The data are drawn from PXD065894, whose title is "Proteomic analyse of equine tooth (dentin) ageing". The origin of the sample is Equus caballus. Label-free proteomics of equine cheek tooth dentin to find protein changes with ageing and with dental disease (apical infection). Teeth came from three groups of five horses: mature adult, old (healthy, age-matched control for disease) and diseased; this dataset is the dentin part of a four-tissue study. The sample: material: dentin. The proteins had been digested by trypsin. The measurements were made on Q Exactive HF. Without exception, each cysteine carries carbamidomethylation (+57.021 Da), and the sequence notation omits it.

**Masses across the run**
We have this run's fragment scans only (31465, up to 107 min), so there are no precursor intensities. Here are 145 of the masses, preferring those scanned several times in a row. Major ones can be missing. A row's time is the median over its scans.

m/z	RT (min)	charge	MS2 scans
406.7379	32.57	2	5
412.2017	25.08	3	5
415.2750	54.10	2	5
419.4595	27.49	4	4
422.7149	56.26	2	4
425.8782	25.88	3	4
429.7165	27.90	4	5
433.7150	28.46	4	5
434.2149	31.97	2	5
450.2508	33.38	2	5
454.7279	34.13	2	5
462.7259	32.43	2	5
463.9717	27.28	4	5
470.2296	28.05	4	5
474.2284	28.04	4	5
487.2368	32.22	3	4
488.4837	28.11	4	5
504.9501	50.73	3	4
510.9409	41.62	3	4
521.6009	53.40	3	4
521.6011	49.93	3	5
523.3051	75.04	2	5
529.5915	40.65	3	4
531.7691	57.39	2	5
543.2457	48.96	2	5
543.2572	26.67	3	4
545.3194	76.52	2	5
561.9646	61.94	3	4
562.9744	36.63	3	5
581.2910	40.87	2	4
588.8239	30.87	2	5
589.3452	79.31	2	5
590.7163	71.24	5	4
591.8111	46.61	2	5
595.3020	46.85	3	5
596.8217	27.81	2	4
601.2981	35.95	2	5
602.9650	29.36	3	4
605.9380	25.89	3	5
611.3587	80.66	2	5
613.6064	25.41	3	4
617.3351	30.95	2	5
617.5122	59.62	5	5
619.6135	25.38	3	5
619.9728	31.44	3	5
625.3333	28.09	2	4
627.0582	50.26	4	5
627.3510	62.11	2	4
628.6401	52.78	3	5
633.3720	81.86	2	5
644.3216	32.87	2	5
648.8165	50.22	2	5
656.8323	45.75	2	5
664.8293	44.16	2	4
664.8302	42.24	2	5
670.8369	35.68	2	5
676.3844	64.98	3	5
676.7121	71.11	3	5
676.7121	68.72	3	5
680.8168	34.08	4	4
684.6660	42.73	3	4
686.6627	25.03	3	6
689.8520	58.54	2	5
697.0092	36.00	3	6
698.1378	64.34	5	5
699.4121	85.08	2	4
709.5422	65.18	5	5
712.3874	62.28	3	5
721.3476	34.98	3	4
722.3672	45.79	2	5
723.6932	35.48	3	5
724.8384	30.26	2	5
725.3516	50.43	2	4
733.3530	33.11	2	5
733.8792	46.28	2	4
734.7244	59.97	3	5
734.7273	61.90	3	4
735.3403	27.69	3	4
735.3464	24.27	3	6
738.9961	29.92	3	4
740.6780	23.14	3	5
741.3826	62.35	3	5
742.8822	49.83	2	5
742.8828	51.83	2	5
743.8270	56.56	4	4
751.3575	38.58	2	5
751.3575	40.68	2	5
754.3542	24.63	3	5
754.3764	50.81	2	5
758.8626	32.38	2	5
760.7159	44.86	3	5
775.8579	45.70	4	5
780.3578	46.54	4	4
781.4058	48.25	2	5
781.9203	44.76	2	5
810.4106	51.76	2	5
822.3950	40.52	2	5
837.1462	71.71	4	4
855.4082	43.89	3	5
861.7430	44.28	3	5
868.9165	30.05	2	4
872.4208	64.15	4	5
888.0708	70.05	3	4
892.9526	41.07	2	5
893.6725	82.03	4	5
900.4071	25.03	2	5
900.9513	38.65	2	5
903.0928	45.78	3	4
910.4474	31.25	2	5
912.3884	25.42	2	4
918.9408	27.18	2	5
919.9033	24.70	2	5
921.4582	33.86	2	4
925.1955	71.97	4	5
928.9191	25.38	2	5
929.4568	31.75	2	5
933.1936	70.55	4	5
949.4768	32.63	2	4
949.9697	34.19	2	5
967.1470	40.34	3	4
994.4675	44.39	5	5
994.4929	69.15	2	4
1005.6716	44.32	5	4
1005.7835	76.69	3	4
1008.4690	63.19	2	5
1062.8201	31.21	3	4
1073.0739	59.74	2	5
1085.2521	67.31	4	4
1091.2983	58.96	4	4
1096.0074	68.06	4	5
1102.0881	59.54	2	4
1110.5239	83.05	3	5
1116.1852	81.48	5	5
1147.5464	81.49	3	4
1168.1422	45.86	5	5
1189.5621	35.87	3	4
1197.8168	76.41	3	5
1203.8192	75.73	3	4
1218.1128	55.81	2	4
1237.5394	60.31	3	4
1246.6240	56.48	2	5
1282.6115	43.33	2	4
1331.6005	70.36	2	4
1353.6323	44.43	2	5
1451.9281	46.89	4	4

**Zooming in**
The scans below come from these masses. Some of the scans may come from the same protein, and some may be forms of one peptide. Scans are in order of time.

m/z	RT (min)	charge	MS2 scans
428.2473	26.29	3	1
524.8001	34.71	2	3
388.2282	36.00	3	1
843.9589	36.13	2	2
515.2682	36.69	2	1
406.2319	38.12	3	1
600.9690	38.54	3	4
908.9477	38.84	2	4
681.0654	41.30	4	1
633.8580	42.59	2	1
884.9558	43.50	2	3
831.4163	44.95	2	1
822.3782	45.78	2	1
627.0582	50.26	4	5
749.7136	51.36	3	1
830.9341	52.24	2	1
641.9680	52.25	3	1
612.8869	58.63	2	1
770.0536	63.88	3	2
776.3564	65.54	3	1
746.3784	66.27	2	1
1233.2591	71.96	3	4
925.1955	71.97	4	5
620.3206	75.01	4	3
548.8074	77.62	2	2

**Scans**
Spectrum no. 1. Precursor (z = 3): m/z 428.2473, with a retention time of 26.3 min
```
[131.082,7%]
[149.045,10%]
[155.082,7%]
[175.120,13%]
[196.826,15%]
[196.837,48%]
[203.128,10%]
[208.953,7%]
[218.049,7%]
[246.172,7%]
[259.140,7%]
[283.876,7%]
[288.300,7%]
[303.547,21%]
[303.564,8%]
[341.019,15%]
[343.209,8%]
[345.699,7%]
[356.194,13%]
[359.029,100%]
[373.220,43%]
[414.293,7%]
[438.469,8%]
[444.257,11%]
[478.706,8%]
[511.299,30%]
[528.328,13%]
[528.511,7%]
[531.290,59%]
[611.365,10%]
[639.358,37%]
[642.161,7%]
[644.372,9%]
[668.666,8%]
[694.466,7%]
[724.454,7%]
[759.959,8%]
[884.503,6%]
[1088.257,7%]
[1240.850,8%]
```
Suggested sequence: VSRPAQLSAPTR (prob. 99%)
Source protein: Collagen alpha-2(XI) chain (COL11A2, A0A9L0SVZ6)
Peak annotations: 175.120 [y1]; 373.220 [y3]; 444.257 [y4]; 531.290 [y5]; 644.372 [y6]; 343.209 [b3]; 511.299 [b5]; 639.358 [b6]; 259.140 [y2-17]; 356.194 [y3-17]; 611.365 [a6]

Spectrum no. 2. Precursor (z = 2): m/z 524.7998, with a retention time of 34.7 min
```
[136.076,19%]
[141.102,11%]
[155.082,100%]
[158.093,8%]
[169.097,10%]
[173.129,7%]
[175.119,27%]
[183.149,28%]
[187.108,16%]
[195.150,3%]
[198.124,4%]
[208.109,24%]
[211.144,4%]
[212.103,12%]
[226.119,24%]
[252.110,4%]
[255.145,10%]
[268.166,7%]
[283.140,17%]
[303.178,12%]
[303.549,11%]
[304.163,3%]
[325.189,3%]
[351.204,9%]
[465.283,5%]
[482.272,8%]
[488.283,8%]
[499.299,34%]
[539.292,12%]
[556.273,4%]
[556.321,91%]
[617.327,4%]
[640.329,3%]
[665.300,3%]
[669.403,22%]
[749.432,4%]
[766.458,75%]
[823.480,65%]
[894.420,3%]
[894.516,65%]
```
Suggested sequence: GPAGPIGPVGAR (prob. 99%)
Source protein: Collagen type I alpha 1 chain (COL1A1, A0A9L0RB71)
Peak annotations: 175.119 [y1]; 303.178 [y3]; 499.299 [y5]; 556.321 [y6]; 669.403 [y7]; 766.458 [y8]; 823.480 [y9]; 894.516 [y10]; 155.082 [b2]; 226.119 [b3]; 283.140 [b4]; 158.093 [y1-17]; 482.272 [y5-17]; 539.292 [y6-17]; 749.432 [y8-17]; 208.109 [b3-18]; 198.124 [a3]; 255.145 [a4]; 141.102 [int. PA-28]; 169.097 [int. PA]; 183.149 [int. PI-28]; 211.144 [int. PI]; 268.166 [int. GPI]; 325.189 [int. GPIG]

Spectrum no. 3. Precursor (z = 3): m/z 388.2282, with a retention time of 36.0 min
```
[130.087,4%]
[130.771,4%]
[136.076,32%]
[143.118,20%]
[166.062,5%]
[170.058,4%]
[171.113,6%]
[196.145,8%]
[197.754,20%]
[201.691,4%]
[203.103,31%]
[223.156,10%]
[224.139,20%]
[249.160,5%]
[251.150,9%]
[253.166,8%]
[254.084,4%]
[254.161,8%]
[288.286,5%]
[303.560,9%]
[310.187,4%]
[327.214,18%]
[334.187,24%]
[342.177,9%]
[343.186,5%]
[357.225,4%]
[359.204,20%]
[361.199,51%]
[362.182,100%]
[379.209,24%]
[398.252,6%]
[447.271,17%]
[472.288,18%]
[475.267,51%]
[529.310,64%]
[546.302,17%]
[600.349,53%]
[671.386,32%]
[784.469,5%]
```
Suggested sequence: QIHLAAGIRPS (prob. 99%)
Source protein: Matrix metallopeptidase 20 (MMP20, F7BFH0)
Peak annotations: 203.103 [y2]; 359.204 [y3]; 472.288 [y4]; 529.310 [y5]; 600.349 [y6]; 671.386 [y7]; 784.469 [y8]; 379.209 [b3]; 342.177 [y3-17]; 224.139 [b2-18]; 361.199 [b3-18]; 362.182 [b3-17]; 475.267 [b4-17]; 546.302 [b5-17]; 143.118 [int. GI-28]; 171.113 [int. GI]; 223.156 [int. IH-28]; 251.150 [int. IH]; 254.161 [int. RP]; 327.214 [int. GIR]; 398.252 [int. AGIR]

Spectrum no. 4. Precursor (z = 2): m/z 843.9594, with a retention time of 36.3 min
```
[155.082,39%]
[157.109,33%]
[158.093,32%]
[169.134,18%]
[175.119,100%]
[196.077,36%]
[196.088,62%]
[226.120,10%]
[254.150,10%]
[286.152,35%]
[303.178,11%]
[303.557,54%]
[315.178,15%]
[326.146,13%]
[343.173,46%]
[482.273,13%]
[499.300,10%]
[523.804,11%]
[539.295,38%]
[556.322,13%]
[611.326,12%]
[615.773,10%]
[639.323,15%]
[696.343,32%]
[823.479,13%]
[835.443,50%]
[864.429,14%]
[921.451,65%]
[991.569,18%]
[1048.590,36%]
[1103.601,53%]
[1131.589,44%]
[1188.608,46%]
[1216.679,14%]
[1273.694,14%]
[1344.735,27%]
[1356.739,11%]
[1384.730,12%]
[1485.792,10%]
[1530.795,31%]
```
Compared with scan 2, this peptide measures about 638.32 Da heavier. Recurring here: that scan's y1, y3, y5, y6 and y9. Shifted by that mass: that scan's b3 to 864.429 (b10 here), b4 to 921.451 (b11 here).
Suggested sequence: RGEAGPAGPAGPIGPVGAR (prob. 99%)
Source protein: Collagen type I alpha 1 chain (COL1A1, A0A9L0RB71)
Peak annotations: 175.119 [y1]; 303.178 [y3]; 499.300 [y5]; 556.322 [y6]; 823.479 [y9]; 991.569 [y11]; 1048.590 [y12]; 1216.679 [y14]; 1273.694 [y15]; 1344.735 [y16]; 1530.795 [y18]; 343.173 [b3]; 639.323 [b7]; 696.343 [b8]; 864.429 [b10]; 921.451 [b11]; 1131.589 [b13]; 1188.608 [b14]; 1384.730 [b16]; 157.109 [y1-18]; 158.093 [y1-17]; 286.152 [y3-17]; 482.273 [y5-17]; 539.295 [y6-17]; 326.146 [b3-17]; 315.178 [a3]; 611.326 [a7]; 1103.601 [a13]; 1356.739 [a16]; 835.443 [parent-17(2+)]; 155.082 [int. GP]; 226.120 [int. AGP]; 254.150 [int. GPV]

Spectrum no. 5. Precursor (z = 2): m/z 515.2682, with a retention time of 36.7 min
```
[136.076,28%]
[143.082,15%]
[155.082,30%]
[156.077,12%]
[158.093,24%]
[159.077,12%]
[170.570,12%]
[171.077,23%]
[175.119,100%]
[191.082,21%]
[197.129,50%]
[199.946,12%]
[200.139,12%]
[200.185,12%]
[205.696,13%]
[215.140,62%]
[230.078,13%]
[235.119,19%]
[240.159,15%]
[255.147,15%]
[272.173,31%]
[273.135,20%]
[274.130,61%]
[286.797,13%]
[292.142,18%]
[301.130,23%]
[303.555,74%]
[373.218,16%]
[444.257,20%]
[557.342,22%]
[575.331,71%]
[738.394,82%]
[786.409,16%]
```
Suggested sequence: GPHYWITR (prob. 95%)
Source protein: Matrix metallopeptidase 20 (MMP20, F7BFH0)
Peak annotations: 175.119 [y1]; 575.331 [y4]; 738.394 [y5]; 155.082 [b2]; 292.142 [b3]; 158.093 [y1-17]; 274.130 [b3-18]; 197.129 [int. IT-18]; 215.140 [int. IT]; 235.119 [int. PH]; 273.135 [int. HY-28]; 301.130 [int. HY]; 136.076 [imm. Y]

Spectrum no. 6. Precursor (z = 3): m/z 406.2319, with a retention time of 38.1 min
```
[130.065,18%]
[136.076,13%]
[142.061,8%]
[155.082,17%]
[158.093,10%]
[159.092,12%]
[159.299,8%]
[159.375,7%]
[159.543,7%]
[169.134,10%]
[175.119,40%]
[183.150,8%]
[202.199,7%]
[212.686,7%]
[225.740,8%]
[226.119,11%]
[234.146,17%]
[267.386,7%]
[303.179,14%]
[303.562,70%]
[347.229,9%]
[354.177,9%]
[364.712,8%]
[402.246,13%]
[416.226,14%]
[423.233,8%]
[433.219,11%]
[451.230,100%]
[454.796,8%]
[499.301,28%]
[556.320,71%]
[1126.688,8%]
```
Compared with scan 2, this peptide measures about 168.09 Da heavier. Shared peaks include scan 2's y1, y3, y5 and y6. Shifted by that mass: scan 2's b4 to 451.230 (b6 here).
Suggested sequence: PAGPAGPIGPVGAR (prob. 99%)
Source protein: Collagen type I alpha 1 chain (COL1A1, A0A9L0RB71)
Peak annotations: 175.119 [y1]; 303.179 [y3]; 402.246 [y4]; 499.301 [y5]; 556.320 [y6]; 226.119 [b3]; 451.230 [b6]; 158.093 [y1-17]; 433.219 [b6-18]; 423.233 [a6]; 155.082 [int. GP]

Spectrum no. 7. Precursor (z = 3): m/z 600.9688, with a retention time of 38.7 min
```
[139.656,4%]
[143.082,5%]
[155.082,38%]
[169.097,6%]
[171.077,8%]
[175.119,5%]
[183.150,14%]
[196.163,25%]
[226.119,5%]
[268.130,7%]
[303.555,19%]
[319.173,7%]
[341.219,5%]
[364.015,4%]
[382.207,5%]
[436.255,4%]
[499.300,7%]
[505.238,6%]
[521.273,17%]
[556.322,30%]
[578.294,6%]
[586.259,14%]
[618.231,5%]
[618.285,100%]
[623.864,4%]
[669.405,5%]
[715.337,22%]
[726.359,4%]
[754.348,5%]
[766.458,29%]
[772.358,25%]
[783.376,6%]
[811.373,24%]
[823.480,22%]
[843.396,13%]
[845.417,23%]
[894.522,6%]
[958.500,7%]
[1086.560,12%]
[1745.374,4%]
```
Suggested sequence: GPP[Oxidation]GPVGPP[Oxidation]GLAGPP[Oxidation]GESGR (prob. 65%)
Source protein: Collagen type I alpha 1 chain (COL1A1, A0A9L0RB71), if the peptide is right
Peak annotations: 175.119 [y1]; 319.173 [y3]; 505.238 [y5]; 618.285 [y6]; 715.337 [y7]; 772.358 [y8]; 843.396 [y9]; 155.082 [b2]; 268.130 [b3]; 521.273 [b6]; 578.294 [b7]; 845.417 [b10]; 958.500 [b11]; 1086.560 [b13]; 754.348 [y8-18]; 143.082 [int. P[Oxidation]G-28]; 171.077 [int. P[Oxidation]G]; 226.119 [int. AGP]

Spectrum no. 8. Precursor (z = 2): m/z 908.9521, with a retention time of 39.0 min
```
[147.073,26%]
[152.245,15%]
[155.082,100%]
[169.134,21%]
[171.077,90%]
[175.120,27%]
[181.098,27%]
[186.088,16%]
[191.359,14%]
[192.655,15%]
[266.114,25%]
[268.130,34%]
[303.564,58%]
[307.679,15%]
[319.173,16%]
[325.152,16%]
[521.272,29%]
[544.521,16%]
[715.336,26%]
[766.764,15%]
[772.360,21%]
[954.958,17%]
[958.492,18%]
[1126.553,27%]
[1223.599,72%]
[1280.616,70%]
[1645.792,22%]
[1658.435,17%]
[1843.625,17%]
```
Suggested sequence: GPP[Oxidation]GP[Oxidation]VGPP[Oxidation]GLAGPP[Oxidation]GESGR (prob. 60%)
Source protein: Collagen type I alpha 1 chain (COL1A1, A0A9L0RB71), if the peptide is right
Peak annotations: 175.120 [y1]; 319.173 [y3]; 715.336 [y7]; 772.360 [y8]; 1126.553 [y12]; 1223.599 [y13]; 1280.616 [y14]; 155.082 [b2]; 268.130 [b3]; 325.152 [b4]; 1645.792 [y18-17]; 171.077 [int. P[Oxidation]G]

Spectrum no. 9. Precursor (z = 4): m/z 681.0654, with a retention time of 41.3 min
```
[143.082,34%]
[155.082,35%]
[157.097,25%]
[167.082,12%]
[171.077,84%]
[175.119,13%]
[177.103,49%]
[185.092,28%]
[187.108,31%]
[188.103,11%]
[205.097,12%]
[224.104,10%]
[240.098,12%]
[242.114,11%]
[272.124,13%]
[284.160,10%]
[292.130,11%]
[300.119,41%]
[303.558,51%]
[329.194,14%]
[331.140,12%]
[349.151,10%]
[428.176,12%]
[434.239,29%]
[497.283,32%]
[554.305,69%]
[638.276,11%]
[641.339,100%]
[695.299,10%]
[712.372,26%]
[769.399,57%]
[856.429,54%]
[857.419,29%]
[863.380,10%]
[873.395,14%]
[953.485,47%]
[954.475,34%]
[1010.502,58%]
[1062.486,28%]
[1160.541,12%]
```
Suggested sequence: GFSGLQGPP[Oxidation]GP[Oxidation]P[Oxidation]GSP[Oxidation]GEQGPSGASGPAGPR (prob. 20%); GFSGLQGP[Oxidation]P[Oxidation]GPP[Oxidation]GSP[Oxidation]GEQGPSGASGPAGPR (prob. 15%)
The fragments leave the site open.
Source protein: Collagen type I alpha 1 chain (COL1A1, A0A9L0RB71), if the peptide is right
Peak annotations for the first candidate: 175.119 [y1]; 329.194 [y3]; 497.283 [y5]; 554.305 [y6]; 641.339 [y7]; 712.372 [y8]; 769.399 [y9]; 856.429 [y10]; 953.485 [y11]; 1010.502 [y12]; 205.097 [b2]; 292.130 [b3]; 349.151 [b4]; 857.419 [b9]; 331.140 [b4-18]; 177.103 [a2]; 143.082 [int. P[Oxidation]G-28]; 155.082 [int. GP]; 157.097 [int. PS-28]; 167.082 [int. PS-18]; 171.077 [int. P[Oxidation]G]; 185.092 [int. PS]; 224.104 [int. GPS-18]; 242.114 [int. GPS]; 300.119 [int. P[Oxidation]GE]; 428.176 [int. P[Oxidation]GEQ]

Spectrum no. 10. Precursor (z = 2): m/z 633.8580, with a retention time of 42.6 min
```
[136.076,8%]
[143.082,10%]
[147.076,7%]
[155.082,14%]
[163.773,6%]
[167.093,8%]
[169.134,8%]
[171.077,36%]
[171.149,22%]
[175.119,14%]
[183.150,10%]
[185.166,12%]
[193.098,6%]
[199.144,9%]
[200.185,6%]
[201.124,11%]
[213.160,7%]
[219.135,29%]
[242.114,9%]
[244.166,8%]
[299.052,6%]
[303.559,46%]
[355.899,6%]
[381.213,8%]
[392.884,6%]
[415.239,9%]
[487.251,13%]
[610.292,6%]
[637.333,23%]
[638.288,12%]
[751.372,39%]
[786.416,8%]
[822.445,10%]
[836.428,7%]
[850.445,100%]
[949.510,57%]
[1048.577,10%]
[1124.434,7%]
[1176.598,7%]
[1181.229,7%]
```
Suggested sequence: VLSAHENVVVVT (prob. 99%)
Source protein: Carboxylic ester hydrolase (LOC100050685, A0A9L0SFT5)
Peak annotations: 219.135 [y2]; 213.160 [b2]; 637.333 [b6]; 751.372 [b7]; 850.445 [b8]; 949.510 [b9]; 1048.577 [b10]; 201.124 [y2-18]; 185.166 [a2]; 822.445 [a8]; 171.149 [int. VV-28]; 199.144 [int. VV]

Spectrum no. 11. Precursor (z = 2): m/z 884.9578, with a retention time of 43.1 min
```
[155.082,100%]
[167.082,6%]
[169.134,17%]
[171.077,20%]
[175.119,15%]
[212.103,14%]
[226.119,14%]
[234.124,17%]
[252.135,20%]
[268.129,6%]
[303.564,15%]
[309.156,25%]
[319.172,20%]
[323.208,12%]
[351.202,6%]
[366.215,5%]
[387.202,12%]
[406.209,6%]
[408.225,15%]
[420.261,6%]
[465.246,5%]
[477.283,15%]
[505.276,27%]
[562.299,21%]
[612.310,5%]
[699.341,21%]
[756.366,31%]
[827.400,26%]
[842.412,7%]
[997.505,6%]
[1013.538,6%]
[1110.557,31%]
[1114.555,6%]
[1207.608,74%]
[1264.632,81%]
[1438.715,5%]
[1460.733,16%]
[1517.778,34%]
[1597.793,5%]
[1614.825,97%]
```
Suggested sequence: GPPGPVGPP[Oxidation]GLAGPPGESGR (prob. 90%)
Source protein: Collagen type I alpha 1 chain (COL1A1, A0A9L0RB71)
Peak annotations: 175.119 [y1]; 319.172 [y3]; 699.341 [y7]; 756.366 [y8]; 827.400 [y9]; 997.505 [y11]; 1110.557 [y12]; 1207.608 [y13]; 1264.632 [y14]; 1460.733 [y16]; 1517.778 [y17]; 1614.825 [y18]; 155.082 [b2]; 252.135 [b3]; 309.156 [b4]; 406.209 [b5]; 505.276 [b6]; 562.299 [b7]; 1013.538 [b12]; 1597.793 [y18-17]; 234.124 [b3-18]; 477.283 [a6]; 171.077 [int. P[Oxidation]G]; 226.119 [int. AGP]; 268.129 [int. GPP[Oxidation]]; 351.202 [int. PGPV]; 408.225 [int. PGPVG]

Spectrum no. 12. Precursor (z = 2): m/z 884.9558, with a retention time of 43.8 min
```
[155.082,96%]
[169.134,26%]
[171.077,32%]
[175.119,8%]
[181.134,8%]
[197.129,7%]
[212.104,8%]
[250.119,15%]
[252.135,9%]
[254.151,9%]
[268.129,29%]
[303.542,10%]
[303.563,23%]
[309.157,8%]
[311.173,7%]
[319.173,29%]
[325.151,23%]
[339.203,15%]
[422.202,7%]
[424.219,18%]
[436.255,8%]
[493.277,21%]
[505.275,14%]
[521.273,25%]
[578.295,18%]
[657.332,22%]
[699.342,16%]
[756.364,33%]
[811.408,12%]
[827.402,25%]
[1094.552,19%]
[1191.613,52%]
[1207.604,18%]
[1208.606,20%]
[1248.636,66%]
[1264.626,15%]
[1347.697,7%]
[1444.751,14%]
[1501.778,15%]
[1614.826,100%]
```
The same precursor as scan 11. A modification may sit on another residue here, which would move the fragments between the two sites. Recurring here: that scan's b2, y1, y3, y7, y8, y9 and y18.
Suggested sequence: GPP[Oxidation]GPVGPPGLAGPPGESGR (prob. 90%)
Source protein: Collagen type I alpha 1 chain (COL1A1, A0A9L0RB71)
Peak annotations: 175.119 [y1]; 319.173 [y3]; 699.342 [y7]; 756.364 [y8]; 827.402 [y9]; 1094.552 [y12]; 1191.613 [y13]; 1248.636 [y14]; 1347.697 [y15]; 1444.751 [y16]; 1501.778 [y17]; 1614.826 [y18]; 155.082 [b2]; 268.129 [b3]; 325.151 [b4]; 422.202 [b5]; 521.273 [b6]; 578.295 [b7]; 250.119 [b3-18]; 657.332 [b8-18]; 811.408 [b10-18]; 493.277 [a6]; 169.134 [int. PV-28]; 171.077 [int. P[Oxidation]G]; 197.129 [int. PV]; 252.135 [int. GPP]; 254.151 [int. GPV]; 309.157 [int. GPPG]; 311.173 [int. GPVG]; 339.203 [int. PGLA]; 424.219 [int. P[Oxidation]GPVG]; 436.255 [int. PPGLA]; 505.275 [int. PVGPPG]

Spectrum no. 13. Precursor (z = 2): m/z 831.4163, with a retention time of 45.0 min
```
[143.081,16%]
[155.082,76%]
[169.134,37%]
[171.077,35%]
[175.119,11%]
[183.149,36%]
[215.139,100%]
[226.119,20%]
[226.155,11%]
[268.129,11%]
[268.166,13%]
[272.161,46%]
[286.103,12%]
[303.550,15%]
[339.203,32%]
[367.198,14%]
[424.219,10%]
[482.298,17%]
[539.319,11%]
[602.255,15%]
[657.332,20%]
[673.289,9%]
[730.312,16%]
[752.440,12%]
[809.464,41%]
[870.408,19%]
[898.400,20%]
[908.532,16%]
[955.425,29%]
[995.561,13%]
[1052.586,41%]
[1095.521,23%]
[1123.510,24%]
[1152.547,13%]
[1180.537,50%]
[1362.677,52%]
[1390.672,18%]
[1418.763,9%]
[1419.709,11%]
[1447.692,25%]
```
Suggested sequence: SGDRGEAGPAGPAGPIGPV (prob. 99%)
Source protein: Collagen type I alpha 1 chain (COL1A1, A0A9L0RB71)
Peak annotations: 215.139 [y2]; 272.161 [y3]; 482.298 [y5]; 539.319 [y6]; 602.255 [b6]; 673.289 [b7]; 730.312 [b8]; 898.400 [b10]; 955.425 [b11]; 1123.510 [b13]; 1180.537 [b14]; 1390.672 [b16]; 1447.692 [b17]; 870.408 [a10]; 1095.521 [a13]; 1152.547 [a14]; 1362.677 [a16]; 226.119 [int. AGP]; 268.166 [int. GPI]; 339.203 [int. AGPI]

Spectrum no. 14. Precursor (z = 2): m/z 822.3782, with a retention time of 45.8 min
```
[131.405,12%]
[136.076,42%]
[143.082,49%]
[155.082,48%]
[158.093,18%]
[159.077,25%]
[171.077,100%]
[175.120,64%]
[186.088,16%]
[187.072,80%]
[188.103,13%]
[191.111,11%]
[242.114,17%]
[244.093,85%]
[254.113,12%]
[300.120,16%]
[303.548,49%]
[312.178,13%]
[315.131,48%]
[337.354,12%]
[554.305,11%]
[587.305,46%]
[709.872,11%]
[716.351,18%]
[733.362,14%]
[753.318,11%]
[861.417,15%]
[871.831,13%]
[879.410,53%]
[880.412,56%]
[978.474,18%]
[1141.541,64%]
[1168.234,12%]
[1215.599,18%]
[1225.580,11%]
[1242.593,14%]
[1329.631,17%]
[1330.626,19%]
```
Suggested sequence: DAGASTYVYEFQHR (prob. 99%)
Source protein: Carboxylic ester hydrolase (LOC100050685, A0A9L0SFT5)
Peak annotations: 175.120 [y1]; 312.178 [y2]; 587.305 [y4]; 716.351 [y5]; 879.410 [y6]; 978.474 [y7]; 1141.541 [y8]; 1242.593 [y9]; 1329.631 [y10]; 187.072 [b2]; 244.093 [b3]; 315.131 [b4]; 158.093 [y1-17]; 1225.580 [y9-17]; 159.077 [a2]; 136.076 [imm. Y]; 880.412 [y6 13C]; 1330.626 [y10 13C]

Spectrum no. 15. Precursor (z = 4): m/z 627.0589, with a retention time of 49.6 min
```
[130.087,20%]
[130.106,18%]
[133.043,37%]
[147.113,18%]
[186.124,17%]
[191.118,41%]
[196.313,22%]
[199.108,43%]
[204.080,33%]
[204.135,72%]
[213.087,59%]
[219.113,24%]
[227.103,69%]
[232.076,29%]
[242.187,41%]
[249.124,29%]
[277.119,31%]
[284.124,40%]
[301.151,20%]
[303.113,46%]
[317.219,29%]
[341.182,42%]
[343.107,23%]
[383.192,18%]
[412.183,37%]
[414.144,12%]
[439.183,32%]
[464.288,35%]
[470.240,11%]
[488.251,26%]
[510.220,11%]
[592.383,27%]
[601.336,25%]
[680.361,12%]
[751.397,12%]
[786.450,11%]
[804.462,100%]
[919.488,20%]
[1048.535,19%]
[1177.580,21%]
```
Suggested sequence: LKPEPDAQCAAFQ[Deamidated]EDPDKFLGK (prob. 65%); LKPEPDAQCAAFQEDPDKFLGK selected as M+1 (prob. 30%); LKPEPDAQ[Deamidated]CAAFQEDPDKFLGK (prob. 5%)
Source protein: Albumin (ALB, P35747)
Peak annotations for the first candidate: 147.113 [y1]; 204.135 [y2]; 317.219 [y3]; 464.288 [y4]; 592.383 [y5]; 804.462 [y7]; 919.488 [y8]; 1048.535 [y9]; 1177.580 [y10]; 242.187 [b2]; 680.361 [b6]; 751.397 [b7]; 130.087 [y1-17]; 186.124 [y2-18]; 786.450 [y7-18]; 284.124 [int. PDA]; 303.113 [int. CAA]; 341.182 [int. PDK]; 412.183 [int. PDAQ]; 439.183 [int. PEPD]; 488.251 [int. PDKF]; 510.220 [int. PEPDA]; 601.336 [int. PDKFL]; 133.043 [imm. C(cam)]

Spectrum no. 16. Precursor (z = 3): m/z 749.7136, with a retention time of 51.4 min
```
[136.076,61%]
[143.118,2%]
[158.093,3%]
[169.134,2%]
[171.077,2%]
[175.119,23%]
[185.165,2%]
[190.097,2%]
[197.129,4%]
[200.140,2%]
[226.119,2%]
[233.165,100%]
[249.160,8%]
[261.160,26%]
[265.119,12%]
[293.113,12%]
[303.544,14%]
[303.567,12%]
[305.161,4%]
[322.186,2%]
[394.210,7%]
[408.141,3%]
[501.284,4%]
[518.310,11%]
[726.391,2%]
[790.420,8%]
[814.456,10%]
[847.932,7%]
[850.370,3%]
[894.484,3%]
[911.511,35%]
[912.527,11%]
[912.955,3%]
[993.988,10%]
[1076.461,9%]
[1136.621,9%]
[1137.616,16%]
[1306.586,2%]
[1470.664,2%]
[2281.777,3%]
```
Suggested sequence: FLYEDQTGRPQ[Deamidated]PPAQPVFR (prob. 75%); FLYEDQ[Deamidated]TGRPQPPAQPVFR (prob. 10%)
The fragments leave the site open.
Source protein: Collagen alpha-2(XI) chain (COL11A2, A0A9L0SVZ6)
Peak annotations for the first candidate: 175.119 [y1]; 322.186 [y2]; 518.310 [y4]; 814.456 [y7]; 911.511 [y8]; 1137.616 [y10]; 726.391 [y13(2+)]; 790.420 [y14(2+)]; 847.932 [y15(2+)]; 993.988 [y17(2+)]; 261.160 [b2]; 158.093 [y1-17]; 305.161 [y2-17]; 501.284 [y4-17]; 894.484 [y8-17]; 233.165 [a2]; 169.134 [int. PV-28]; 197.129 [int. PV]; 226.119 [int. QP]; 265.119 [int. YE-28]; 293.113 [int. YE]; 394.210 [int. PPAQ]; 408.141 [int. YED]; 136.076 [imm. Y]

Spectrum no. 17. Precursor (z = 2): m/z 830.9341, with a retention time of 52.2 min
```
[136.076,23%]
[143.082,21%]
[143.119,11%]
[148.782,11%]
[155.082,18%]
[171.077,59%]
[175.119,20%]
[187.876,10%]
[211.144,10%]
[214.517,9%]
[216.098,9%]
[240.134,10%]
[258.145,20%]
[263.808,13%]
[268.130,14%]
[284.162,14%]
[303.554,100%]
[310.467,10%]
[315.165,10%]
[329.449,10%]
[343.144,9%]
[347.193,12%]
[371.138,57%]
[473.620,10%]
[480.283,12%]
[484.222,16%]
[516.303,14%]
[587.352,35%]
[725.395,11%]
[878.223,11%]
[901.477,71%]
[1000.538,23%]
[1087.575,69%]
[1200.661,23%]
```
Suggested sequence: SGSGATLSVAGADVQ[Deamidated]ALR (prob. 85%)
Source protein: Sulfhydryl oxidase (QSOX1, A0A9L0RP87)
Peak annotations: 175.119 [y1]; 587.352 [y5]; 901.477 [y9]; 1000.538 [y10]; 1087.575 [y11]; 1200.661 [y12]; 216.098 [int. SGA]; 240.134 [int. SVA-18]; 258.145 [int. SVA]; 315.165 [int. SVAG]

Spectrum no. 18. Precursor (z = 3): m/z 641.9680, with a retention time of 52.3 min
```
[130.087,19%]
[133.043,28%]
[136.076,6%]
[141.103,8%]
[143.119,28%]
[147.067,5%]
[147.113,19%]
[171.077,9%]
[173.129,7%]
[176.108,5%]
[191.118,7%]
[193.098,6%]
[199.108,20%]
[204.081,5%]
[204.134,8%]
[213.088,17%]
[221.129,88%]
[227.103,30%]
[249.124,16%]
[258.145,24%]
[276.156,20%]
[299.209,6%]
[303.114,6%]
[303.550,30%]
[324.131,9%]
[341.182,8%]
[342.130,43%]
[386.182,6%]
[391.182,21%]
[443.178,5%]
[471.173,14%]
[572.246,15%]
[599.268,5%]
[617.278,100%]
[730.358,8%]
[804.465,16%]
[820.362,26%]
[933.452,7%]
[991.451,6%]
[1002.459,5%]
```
Suggested sequence: TFTFHADICTLPEDEK (prob. 99%)
Source protein: Albumin (ALB, P35747)
Peak annotations: 147.113 [y1]; 276.156 [y2]; 391.182 [y3]; 617.278 [y5]; 730.358 [y6]; 991.451 [y8]; 249.124 [b2]; 820.362 [b7]; 933.452 [b8]; 130.087 [y1-17]; 258.145 [y2-18]; 599.268 [y5-18]; 221.129 [a2]; 199.108 [int. PE-28]; 227.103 [int. PE]; 324.131 [int. HAD]; 342.130 [int. PED]; 386.182 [int. TFH]; 471.173 [int. PEDE]; 133.043 [imm. C(cam)]

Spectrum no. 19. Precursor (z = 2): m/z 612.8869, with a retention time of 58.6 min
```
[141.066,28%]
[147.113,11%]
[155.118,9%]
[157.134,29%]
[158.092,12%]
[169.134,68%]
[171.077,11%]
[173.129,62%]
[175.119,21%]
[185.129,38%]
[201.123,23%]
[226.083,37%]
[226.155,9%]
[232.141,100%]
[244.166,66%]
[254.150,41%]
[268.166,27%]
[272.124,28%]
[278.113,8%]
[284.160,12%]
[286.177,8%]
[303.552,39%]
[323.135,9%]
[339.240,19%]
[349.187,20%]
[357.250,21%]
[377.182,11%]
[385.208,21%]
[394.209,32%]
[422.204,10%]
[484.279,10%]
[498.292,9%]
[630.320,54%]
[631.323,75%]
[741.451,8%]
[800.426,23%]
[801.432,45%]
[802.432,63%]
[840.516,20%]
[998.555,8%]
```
Suggested sequence: LATVVDGVLLPK (prob. 99%)
Source protein: Carboxylic ester hydrolase (LOC100050685, A0A9L0SFT5)
Peak annotations: 147.113 [y1]; 244.166 [y2]; 357.250 [y3]; 741.451 [y7]; 840.516 [y8]; 185.129 [b2]; 286.177 [b3]; 226.155 [y2-18]; 339.240 [y3-18]; 268.166 [b3-18]; 157.134 [a2]

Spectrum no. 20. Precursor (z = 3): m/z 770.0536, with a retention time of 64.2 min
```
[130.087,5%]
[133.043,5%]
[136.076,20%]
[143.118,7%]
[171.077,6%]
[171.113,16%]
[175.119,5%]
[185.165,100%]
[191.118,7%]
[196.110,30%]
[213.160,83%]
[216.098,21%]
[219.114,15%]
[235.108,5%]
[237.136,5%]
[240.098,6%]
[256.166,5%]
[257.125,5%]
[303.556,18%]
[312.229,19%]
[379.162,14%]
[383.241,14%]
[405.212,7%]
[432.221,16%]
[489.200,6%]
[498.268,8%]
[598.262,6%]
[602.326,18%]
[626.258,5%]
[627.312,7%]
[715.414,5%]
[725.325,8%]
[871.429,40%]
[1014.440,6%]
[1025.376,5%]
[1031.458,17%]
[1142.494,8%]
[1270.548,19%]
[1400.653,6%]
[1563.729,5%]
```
Suggested sequence: VLVAFSQYLQQCPFEDHVK (prob. 99%)
Source protein: Albumin (ALB, P35747)
Peak annotations: 383.241 [y3]; 498.268 [y4]; 627.312 [y5]; 871.429 [y7]; 1031.458 [y8]; 1400.653 [y11]; 1563.729 [y12]; 213.160 [b2]; 312.229 [b3]; 130.087 [y1-17]; 1014.440 [y8-17]; 1142.494 [y9-17]; 1270.548 [y10-17]; 185.165 [a2]; 143.118 [int. VA-28]; 171.113 [int. VA]; 191.118 [int. AF-28]; 216.098 [int. SQ]; 219.114 [int. AF]; 235.108 [int. FS]; 237.136 [int. HV]; 257.125 [int. QQ]; 379.162 [int. SQY]; 405.212 [int. QYL]; 489.200 [int. PFED]; 626.258 [int. PFEDH]; 725.325 [int. PFEDHV]; 133.043 [imm. C(cam)]; 136.076 [imm. Y]

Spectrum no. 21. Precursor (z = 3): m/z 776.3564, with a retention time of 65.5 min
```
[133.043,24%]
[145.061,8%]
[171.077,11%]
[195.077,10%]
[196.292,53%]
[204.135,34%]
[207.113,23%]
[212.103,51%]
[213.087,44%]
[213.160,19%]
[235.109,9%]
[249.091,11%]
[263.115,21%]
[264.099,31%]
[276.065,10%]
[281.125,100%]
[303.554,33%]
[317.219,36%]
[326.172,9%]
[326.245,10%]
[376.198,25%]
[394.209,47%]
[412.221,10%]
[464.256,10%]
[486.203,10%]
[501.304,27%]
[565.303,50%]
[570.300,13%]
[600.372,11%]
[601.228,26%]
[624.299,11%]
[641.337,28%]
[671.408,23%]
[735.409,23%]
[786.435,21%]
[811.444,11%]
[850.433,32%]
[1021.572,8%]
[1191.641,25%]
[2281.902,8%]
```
Suggested sequence: NPSIPDLCDSGSSFDAVTM[Oxidation]LGK (prob. 90%)
Source protein: Matrix metallopeptidase 20 (MMP20, F7BFH0)
Peak annotations: 204.135 [y2]; 317.219 [y3]; 464.256 [y4]; 565.303 [y5]; 735.409 [y7]; 850.433 [y8]; 212.103 [b2]; 412.221 [b4]; 624.299 [b6]; 501.304 [y5-64]; 600.372 [y6-64]; 671.408 [y7-64]; 786.435 [y8-64]; 195.077 [b2-17]; 281.125 [b3-18]; 394.209 [b4-18]; 145.061 [int. SG]; 207.113 [int. SF-28]; 213.087 [int. PD]; 235.109 [int. SF]; 249.091 [int. TM[Oxidation]]; 276.065 [int. CD]; 326.172 [int. IPD]; 486.203 [int. PDLC]; 601.228 [int. PDLCD]; 133.043 [imm. C(cam)]

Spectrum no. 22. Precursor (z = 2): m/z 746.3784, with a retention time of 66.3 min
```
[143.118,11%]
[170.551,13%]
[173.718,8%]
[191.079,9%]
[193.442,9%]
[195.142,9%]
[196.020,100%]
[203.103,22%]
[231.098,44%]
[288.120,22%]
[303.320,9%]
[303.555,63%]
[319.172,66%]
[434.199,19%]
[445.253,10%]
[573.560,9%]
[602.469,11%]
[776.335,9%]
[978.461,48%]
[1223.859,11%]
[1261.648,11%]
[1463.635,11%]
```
Suggested sequence: TEGLLSGWTLN[Deamidated]GSR (prob. 90%)
Source protein: Vitamin K-dependent protein Z (PROZ, F6SR87)
Peak annotations: 319.172 [y3]; 434.199 [y4]; 978.461 [y9]; 1261.648 [y12]; 231.098 [b2]; 288.120 [b3]; 203.103 [a2]

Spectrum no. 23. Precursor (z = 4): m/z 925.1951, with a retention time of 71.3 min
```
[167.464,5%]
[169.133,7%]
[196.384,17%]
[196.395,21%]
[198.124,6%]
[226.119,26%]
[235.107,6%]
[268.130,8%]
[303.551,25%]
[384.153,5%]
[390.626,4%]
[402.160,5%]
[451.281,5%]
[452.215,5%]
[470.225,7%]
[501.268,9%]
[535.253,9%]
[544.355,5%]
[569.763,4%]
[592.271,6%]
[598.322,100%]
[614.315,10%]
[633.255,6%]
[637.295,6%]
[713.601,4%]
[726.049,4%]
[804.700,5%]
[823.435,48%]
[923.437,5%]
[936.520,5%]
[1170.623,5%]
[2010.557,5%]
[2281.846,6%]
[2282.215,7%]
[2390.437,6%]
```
Suggested sequence: TGDAGPVGP[Oxidation]P[Oxidation]GP[Oxidation]P[Oxidation]GPPGPPGPPSGGFDFSFLPQPPQEK (prob. 10%); TGDAGPVGP[Oxidation]P[Oxidation]GP[Oxidation]PGPP[Oxidation]GPPGPPSGGFDFSFLPQPPQEK (prob. 10%); TGDAGPVGP[Oxidation]P[Oxidation]GP[Oxidation]PGPPGPP[Oxidation]GPPSGGFDFSFLPQPPQEK (prob. 10%)
The fragments leave the site open.
Source protein: Collagen type I alpha 1 chain (COL1A1, A0A9L0RB71), if the peptide is right
Peak annotations for the first candidate: 501.268 [y4]; 598.322 [y5]; 823.435 [y7]; 936.520 [y8]; 1170.623 [y10]; 402.160 [b5]; 384.153 [b5-18]; 637.295 [b8-18]; 198.124 [int. PQ-28]; 226.119 [int. PQ]; 235.107 [int. FS]; 268.130 [int. P[Oxidation]GP]; 452.215 [int. PPQE]; 535.253 [int. P[Oxidation]P[Oxidation]GPPG]

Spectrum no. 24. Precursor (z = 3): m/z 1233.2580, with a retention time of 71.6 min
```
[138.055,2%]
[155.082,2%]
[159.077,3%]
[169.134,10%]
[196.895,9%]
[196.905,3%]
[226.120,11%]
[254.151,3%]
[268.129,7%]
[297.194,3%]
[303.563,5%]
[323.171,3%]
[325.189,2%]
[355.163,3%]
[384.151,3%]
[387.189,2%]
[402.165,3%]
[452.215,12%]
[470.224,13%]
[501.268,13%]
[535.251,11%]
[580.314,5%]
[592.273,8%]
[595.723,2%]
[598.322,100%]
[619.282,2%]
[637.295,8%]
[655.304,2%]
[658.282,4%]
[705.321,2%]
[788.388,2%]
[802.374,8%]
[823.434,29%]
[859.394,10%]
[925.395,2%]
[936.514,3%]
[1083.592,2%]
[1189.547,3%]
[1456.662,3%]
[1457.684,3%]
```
Suggested sequence: TGDAGPVGP[Oxidation]P[Oxidation]GPPGP[Oxidation]PGP[Oxidation]PGPPSGGFDFSFLPQPPQEK (prob. 15%); TGDAGPVGP[Oxidation]PGPP[Oxidation]GP[Oxidation]PGP[Oxidation]PGPPSGGFDFSFLPQPPQEK (prob. 15%)
The fragments leave the site open.
Source protein: Collagen type I alpha 1 chain (COL1A1, A0A9L0RB71), if the peptide is right
Peak annotations for the first candidate: 501.268 [y4]; 598.322 [y5]; 823.434 [y7]; 936.514 [y8]; 1083.592 [y9]; 159.077 [b2]; 402.165 [b5]; 655.304 [b8]; 1189.547 [b14]; 1456.662 [b17]; 387.189 [y3-17]; 580.314 [y5-18]; 384.151 [b5-18]; 637.295 [b8-18]; 155.082 [int. GP]; 226.120 [int. PQ]; 254.151 [int. GPV]; 268.129 [int. P[Oxidation]GP]; 323.171 [int. PQP]; 325.189 [int. AGPV]; 355.163 [int. PQE]; 452.215 [int. PPQE]; 535.251 [int. P[Oxidation]P[Oxidation]GPPG]

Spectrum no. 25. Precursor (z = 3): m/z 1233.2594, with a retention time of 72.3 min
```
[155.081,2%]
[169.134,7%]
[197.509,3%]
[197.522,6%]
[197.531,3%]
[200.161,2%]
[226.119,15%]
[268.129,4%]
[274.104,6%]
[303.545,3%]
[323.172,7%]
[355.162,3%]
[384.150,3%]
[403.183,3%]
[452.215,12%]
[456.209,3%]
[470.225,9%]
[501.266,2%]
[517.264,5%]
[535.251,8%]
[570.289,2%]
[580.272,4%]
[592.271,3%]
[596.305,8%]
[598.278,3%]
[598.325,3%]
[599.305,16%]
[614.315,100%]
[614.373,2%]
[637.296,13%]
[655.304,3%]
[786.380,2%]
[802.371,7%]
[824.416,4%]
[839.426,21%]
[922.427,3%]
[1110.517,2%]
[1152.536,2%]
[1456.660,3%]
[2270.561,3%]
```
Suggested sequence: TGDAGPVGPP[Oxidation]GP[Oxidation]P[Oxidation]GPPGPPGPPSGGFDFSFLPQPP[Oxidation]QEK (prob. 15%); TGDAGPVGP[Oxidation]PGPP[Oxidation]GPP[Oxidation]GPPGPPSGGFDFSFLPQPP[Oxidation]QEK (prob. 15%)
The fragments leave the site open.
Source protein: Collagen type I alpha 1 chain (COL1A1, A0A9L0RB71), if the peptide is right
Peak annotations for the first candidate: 517.264 [y4]; 614.315 [y5]; 839.426 [y7]; 274.104 [b3]; 598.278 [b7]; 655.304 [b8]; 922.427 [b11]; 1456.660 [b17]; 596.305 [y5-18]; 384.150 [b5-18]; 580.272 [b7-18]; 637.296 [b8-18]; 570.289 [a7]; 155.081 [int. GP]; 226.119 [int. PQ]; 268.129 [int. GPP[Oxidation]]; 323.172 [int. PQP]; 535.251 [int. P[Oxidation]P[Oxidation]GPPG]

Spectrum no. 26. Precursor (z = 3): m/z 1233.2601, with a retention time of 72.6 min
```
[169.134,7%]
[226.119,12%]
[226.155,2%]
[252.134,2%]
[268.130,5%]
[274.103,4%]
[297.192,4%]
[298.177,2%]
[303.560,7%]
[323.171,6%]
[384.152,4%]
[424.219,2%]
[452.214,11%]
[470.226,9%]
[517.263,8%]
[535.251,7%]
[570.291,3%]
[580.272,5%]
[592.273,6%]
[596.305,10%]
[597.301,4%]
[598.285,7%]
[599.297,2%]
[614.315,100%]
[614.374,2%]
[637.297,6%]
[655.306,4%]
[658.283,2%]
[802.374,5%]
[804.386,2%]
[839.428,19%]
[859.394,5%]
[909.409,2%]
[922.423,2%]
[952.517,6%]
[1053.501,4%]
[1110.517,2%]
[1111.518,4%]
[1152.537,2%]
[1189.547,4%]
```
Suggested sequence: TGDAGPVGPP[Oxidation]GP[Oxidation]PGPPGP[Oxidation]PGPPSGGFDFSFLPQPP[Oxidation]QEK (prob. 5%); TGDAGPVGP[Oxidation]PGPP[Oxidation]GPPGP[Oxidation]PGPPSGGFDFSFLPQPP[Oxidation]QEK (prob. 5%); TGDAGPVGP[Oxidation]PGP[Oxidation]PGPP[Oxidation]GPPGPPSGGFDFSFLPQPP[Oxidation]QEK (prob. 5%); TGDAGPVGP[Oxidation]PGP[Oxidation]PGPPGPP[Oxidation]GPPSGGFDFSFLPQPP[Oxidation]QEK (prob. 5%)
The fragments leave the site open.
Source protein: Collagen type I alpha 1 chain (COL1A1, A0A9L0RB71), if the peptide is right
Peak annotations for the first candidate: 517.263 [y4]; 614.315 [y5]; 839.428 [y7]; 952.517 [y8]; 274.103 [b3]; 598.285 [b7]; 655.306 [b8]; 922.423 [b11]; 1189.547 [b14]; 596.305 [y5-18]; 384.152 [b5-18]; 580.272 [b7-18]; 637.297 [b8-18]; 570.291 [a7]; 226.119 [int. PQ]; 252.134 [int. PGP]; 268.130 [int. GPP[Oxidation]]; 323.171 [int. PQP]; 535.251 [int. PP[Oxidation]GP[Oxidation]PG]

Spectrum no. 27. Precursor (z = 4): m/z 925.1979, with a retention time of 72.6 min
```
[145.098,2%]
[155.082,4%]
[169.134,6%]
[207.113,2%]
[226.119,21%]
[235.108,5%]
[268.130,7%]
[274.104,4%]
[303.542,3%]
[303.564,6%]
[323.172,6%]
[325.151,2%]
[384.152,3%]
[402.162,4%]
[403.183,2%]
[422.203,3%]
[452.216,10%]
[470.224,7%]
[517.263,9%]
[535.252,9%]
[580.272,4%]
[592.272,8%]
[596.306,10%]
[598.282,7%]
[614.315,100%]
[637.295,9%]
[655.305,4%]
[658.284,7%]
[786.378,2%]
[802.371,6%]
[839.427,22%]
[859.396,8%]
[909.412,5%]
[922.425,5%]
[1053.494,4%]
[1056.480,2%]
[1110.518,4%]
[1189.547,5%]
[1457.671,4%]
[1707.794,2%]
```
Suggested sequence: TGDAGPVGPP[Oxidation]GPP[Oxidation]GPP[Oxidation]GPPGPPSGGFDFSFLPQPP[Oxidation]QEK (prob. 20%); TGDAGPVGPP[Oxidation]GPP[Oxidation]GPPGPP[Oxidation]GPPSGGFDFSFLPQPP[Oxidation]QEK (prob. 20%)
The fragments leave the site open.
Source protein: Collagen type I alpha 1 chain (COL1A1, A0A9L0RB71), if the peptide is right
Peak annotations for the first candidate: 517.263 [y4]; 614.315 [y5]; 839.427 [y7]; 274.104 [b3]; 402.162 [b5]; 598.282 [b7]; 655.305 [b8]; 922.425 [b11]; 1189.547 [b14]; 1707.794 [b20]; 596.306 [y5-18]; 384.152 [b5-18]; 580.272 [b7-18]; 637.295 [b8-18]; 155.082 [int. GP]; 207.113 [int. FS-28]; 226.119 [int. PQ]; 235.108 [int. FS]; 268.130 [int. GPP[Oxidation]]; 323.172 [int. PQP]; 325.151 [int. GPP[Oxidation]G]; 422.203 [int. P[Oxidation]GPPG]; 535.252 [int. PP[Oxidation]GPP[Oxidation]G]

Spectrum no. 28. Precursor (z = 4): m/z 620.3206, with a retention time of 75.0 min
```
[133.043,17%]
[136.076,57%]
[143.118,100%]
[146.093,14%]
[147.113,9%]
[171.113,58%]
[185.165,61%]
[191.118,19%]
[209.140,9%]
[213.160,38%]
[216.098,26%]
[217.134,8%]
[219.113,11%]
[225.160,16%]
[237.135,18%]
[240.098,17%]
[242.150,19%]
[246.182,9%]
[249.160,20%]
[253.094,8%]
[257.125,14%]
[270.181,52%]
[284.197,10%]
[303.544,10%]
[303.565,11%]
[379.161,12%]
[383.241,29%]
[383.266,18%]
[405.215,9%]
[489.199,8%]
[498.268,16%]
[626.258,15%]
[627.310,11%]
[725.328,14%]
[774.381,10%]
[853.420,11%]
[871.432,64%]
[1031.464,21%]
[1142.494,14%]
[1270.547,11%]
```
Compared with scan 20, this peptide measures about 170.11 Da heavier. Recurring here: scan 20's y3, y4, y5, y7 and y8. Moved by the same mass: scan 20's b2 to 383.266 (b4 here).
Suggested sequence: GLVLVAFSQYLQQCPFEDHVK (prob. 99%)
Source protein: Albumin (ALB, P35747)
Peak annotations: 147.113 [y1]; 246.182 [y2]; 383.241 [y3]; 498.268 [y4]; 627.310 [y5]; 774.381 [y6]; 871.432 [y7]; 1031.464 [y8]; 171.113 [b2]; 270.181 [b3]; 383.266 [b4]; 853.420 [y7-18]; 1142.494 [y9-17]; 1270.547 [y10-17]; 143.118 [a2]; 185.165 [int. LV-28]; 191.118 [int. AF-28]; 209.140 [int. HV-28]; 213.160 [int. LV]; 216.098 [int. SQ]; 219.113 [int. AF]; 237.135 [int. HV]; 242.150 [int. LQ]; 253.094 [int. DH]; 257.125 [int. QQ]; 284.197 [int. LVA]; 379.161 [int. SQY]; 405.215 [int. QYL]; 489.199 [int. PFED]; 626.258 [int. PFEDH]; 725.328 [int. PFEDHV]; 133.043 [imm. C(cam)]; 136.076 [imm. Y]

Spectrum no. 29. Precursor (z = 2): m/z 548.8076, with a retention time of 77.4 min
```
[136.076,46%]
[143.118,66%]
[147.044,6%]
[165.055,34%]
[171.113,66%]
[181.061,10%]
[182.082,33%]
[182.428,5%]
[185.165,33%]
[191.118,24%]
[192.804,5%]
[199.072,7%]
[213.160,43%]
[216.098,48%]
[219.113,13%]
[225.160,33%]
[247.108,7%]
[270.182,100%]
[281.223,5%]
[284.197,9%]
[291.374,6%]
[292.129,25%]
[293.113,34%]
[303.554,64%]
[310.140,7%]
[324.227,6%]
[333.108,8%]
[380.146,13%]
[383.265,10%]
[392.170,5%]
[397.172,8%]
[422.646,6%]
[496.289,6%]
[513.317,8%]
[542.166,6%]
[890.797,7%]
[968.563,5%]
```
Compared with scan 28, the neutral mass is about 1381.65 Da lighter. Shared peaks include scan 28's b2, b3 and b4.
Suggested sequence: GLVLVAFSQY (prob. 99%)
Source protein: Albumin (ALB, P35747)
Peak annotations: 182.082 [y1]; 310.140 [y2]; 397.172 [y3]; 171.113 [b2]; 270.182 [b3]; 383.265 [b4]; 292.129 [y2-18]; 293.113 [y2-17]; 380.146 [y3-17]; 143.118 [a2]; 185.165 [int. LV-28]; 191.118 [int. AF-28]; 213.160 [int. LV]; 216.098 [int. SQ]; 219.113 [int. AF]; 284.197 [int. LVA]; 136.076 [imm. Y]

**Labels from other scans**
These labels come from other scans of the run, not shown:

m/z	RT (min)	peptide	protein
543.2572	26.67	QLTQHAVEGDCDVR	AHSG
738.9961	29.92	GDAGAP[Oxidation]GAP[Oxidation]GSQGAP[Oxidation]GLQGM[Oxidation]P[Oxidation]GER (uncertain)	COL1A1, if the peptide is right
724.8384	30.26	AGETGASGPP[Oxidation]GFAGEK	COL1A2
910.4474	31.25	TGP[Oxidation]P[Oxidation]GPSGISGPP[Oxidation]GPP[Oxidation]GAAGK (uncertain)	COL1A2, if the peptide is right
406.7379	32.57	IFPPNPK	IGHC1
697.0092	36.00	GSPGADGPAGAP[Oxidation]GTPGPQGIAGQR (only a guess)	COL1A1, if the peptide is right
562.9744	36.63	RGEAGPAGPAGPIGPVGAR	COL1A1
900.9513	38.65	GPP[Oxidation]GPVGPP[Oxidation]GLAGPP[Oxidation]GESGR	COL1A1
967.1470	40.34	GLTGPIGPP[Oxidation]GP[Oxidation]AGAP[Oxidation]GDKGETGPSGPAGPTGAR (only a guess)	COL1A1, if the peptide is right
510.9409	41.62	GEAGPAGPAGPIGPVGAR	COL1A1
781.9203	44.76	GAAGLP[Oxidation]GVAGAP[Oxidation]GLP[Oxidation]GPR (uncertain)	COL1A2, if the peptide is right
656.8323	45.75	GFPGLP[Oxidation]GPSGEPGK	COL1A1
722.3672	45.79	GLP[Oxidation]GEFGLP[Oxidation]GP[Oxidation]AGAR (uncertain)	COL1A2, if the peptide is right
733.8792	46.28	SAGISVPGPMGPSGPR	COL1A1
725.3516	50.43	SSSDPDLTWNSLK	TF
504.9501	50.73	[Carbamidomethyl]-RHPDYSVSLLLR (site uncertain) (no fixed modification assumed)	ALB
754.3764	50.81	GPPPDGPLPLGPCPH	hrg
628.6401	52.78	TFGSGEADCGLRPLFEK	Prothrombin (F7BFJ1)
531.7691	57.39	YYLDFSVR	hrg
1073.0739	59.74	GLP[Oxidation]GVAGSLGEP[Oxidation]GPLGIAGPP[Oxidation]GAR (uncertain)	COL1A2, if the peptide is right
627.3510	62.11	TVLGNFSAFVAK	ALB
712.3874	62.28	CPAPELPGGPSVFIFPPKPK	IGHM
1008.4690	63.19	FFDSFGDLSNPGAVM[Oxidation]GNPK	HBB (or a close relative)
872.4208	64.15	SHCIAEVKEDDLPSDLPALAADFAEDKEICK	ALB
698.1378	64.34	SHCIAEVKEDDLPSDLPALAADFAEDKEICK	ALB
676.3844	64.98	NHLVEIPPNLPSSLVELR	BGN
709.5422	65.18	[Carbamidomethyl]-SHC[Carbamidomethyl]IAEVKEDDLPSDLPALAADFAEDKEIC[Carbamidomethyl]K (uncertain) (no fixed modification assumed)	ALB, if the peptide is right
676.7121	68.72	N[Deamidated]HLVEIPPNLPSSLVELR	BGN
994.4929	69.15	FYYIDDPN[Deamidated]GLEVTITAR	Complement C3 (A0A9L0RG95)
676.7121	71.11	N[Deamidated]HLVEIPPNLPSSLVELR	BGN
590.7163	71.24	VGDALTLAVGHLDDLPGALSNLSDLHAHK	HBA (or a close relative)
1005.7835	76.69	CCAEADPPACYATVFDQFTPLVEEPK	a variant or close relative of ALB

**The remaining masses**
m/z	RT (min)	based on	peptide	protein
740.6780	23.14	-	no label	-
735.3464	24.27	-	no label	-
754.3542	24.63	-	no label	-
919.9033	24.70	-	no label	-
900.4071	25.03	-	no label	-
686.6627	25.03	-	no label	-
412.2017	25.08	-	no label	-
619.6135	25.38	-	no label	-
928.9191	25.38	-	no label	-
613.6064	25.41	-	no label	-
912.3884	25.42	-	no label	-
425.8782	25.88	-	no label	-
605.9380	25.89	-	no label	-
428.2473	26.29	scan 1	VSRPAQLSAPTR	COL11A2
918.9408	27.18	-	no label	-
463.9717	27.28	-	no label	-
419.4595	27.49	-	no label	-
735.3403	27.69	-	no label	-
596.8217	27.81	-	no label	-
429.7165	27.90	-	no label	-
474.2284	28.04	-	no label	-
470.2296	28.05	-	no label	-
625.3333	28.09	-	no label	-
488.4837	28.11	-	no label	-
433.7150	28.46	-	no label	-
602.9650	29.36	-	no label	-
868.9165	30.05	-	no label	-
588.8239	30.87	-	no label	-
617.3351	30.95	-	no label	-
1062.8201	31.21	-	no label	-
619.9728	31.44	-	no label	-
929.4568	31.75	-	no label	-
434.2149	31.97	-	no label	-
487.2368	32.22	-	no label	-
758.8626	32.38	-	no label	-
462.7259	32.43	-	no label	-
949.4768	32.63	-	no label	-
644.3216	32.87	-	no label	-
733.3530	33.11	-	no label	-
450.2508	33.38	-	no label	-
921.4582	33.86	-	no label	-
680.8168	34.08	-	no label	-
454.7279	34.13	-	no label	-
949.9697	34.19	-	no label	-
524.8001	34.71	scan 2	GPAGPIGPVGAR	COL1A1
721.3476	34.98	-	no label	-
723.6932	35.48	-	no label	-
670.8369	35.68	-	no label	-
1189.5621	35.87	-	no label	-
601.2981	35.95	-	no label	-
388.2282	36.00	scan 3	QIHLAAGIRPS	MMP20
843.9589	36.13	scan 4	RGEAGPAGPAGPIGPVGAR	COL1A1
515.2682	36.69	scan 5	GPHYWITR	MMP20
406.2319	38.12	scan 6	PAGPAGPIGPVGAR	COL1A1
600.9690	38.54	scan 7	GPP[Oxidation]GPVGPP[Oxidation]GLAGPP[Oxidation]GESGR (uncertain)	COL1A1, if the peptide is right
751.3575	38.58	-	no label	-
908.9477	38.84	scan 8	GPP[Oxidation]GP[Oxidation]VGPP[Oxidation]GLAGPP[Oxidation]GESGR (uncertain)	COL1A1, if the peptide is right
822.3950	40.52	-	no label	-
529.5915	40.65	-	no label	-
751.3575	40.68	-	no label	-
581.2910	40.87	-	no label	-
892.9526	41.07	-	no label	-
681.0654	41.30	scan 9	GFSGLQGPP[Oxidation]GP[Oxidation]P[Oxidation]GSP[Oxidation]GEQGPSGASGPAGPR (only a guess)	COL1A1, if the peptide is right
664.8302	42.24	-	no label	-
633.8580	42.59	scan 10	VLSAHENVVVVT	Carboxylic ester hydrolase (A0A9L0SFT5)
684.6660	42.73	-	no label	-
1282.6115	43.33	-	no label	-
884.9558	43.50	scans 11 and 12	GPPGPVGPP[Oxidation]GLAGPPGESGR	COL1A1
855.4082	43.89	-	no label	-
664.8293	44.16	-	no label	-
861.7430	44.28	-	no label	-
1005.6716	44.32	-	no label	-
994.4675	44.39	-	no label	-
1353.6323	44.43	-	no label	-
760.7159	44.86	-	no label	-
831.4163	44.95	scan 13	SGDRGEAGPAGPAGPIGPV	COL1A1
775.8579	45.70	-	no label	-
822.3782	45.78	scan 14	DAGASTYVYEFQHR	Carboxylic ester hydrolase (A0A9L0SFT5)
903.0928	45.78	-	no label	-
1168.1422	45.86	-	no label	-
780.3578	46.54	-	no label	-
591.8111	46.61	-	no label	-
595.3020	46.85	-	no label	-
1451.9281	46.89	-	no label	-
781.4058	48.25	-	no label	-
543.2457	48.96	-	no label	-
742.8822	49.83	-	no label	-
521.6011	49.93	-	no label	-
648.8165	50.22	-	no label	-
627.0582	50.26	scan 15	LKPEPDAQCAAFQ[Deamidated]EDPDKFLGK (modification uncertain)	ALB
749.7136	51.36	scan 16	FLYEDQTGRPQ[Deamidated]PPAQPVFR (site uncertain)	COL11A2
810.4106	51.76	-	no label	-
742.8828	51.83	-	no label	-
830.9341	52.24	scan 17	SGSGATLSVAGADVQ[Deamidated]ALR	QSOX1
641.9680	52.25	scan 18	TFTFHADICTLPEDEK	ALB
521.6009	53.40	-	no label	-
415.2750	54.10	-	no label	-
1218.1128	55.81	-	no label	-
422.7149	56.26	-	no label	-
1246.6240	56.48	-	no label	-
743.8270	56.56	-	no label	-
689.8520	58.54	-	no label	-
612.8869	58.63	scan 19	LATVVDGVLLPK	Carboxylic ester hydrolase (A0A9L0SFT5)
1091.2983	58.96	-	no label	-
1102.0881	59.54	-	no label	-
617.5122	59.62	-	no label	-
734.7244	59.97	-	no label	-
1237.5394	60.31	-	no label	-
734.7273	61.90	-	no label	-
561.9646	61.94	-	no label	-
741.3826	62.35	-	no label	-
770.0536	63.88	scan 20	VLVAFSQYLQQCPFEDHVK	ALB
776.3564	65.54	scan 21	NPSIPDLCDSGSSFDAVTM[Oxidation]LGK	MMP20
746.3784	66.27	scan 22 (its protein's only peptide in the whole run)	TEGLLSGWTLN[Deamidated]GSR	PROZ (rests on one peptide)
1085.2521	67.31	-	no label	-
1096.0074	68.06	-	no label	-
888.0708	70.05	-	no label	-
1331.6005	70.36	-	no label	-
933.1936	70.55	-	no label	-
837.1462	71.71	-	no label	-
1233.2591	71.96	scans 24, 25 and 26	TGDAGPVGP[Oxidation]P[Oxidation]GPPGP[Oxidation]PGP[Oxidation]PGPPSGGFDFSFLPQPPQEK (only a guess)	COL1A1, if the peptide is right
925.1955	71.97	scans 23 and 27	TGDAGPVGPP[Oxidation]GPP[Oxidation]GPP[Oxidation]GPPGPPSGGFDFSFLPQPP[Oxidation]QEK (only a guess)	COL1A1, if the peptide is right
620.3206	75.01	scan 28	GLVLVAFSQYLQQCPFEDHVK	ALB
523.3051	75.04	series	likely an ethoxylated polymer, one of a series with steps of C2H4O	-
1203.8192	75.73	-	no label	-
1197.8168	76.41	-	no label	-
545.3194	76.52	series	likely an ethoxylated polymer, one of a series with steps of C2H4O	-
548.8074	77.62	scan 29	GLVLVAFSQY	ALB
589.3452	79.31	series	likely an ethoxylated polymer, one of a series with steps of C2H4O	-
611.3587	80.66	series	likely an ethoxylated polymer, one of a series with steps of C2H4O	-
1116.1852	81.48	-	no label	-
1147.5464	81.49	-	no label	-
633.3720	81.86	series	likely an ethoxylated polymer, one of a series with steps of C2H4O	-
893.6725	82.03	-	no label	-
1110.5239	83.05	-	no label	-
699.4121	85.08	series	likely an ethoxylated polymer, one of a series with steps of C2H4O	-

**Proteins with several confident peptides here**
- Scans 1 and 16: 2 peptides of Collagen alpha-2(XI) chain (COL11A2, A0A9L0SVZ6). These scans cover residues 62-73 and 122-140 of its 1794 residues.
- Scans 2, 4, 6, 11, 12 and 13: 5 peptides of Collagen type I alpha 1 chain (COL1A1, A0A9L0RB71). These scans cover residues 986-1005 and 1054-1075 of its 1455 residues. Scans 7, 8, 9, 23, 24, 25, 26 and 27 may belong here too.
- Scans 3, 5 and 21: 3 peptides of Matrix metallopeptidase 20 (MMP20, F7BFH0). These scans cover residues 289-310, 324-334 and 364-371 of its 483 residues.
- Scans 10, 14 and 19: 3 peptides of Carboxylic ester hydrolase (LOC100050685, A0A9L0SFT5). These scans cover residues 157-168, 306-317 and 425-438 of its 550 residues.
- Scans 15, 18, 20, 28 and 29: 5 peptides of Albumin (ALB, P35747). These scans cover residues 45-65, 139-160 and 529-544 of its 607 residues.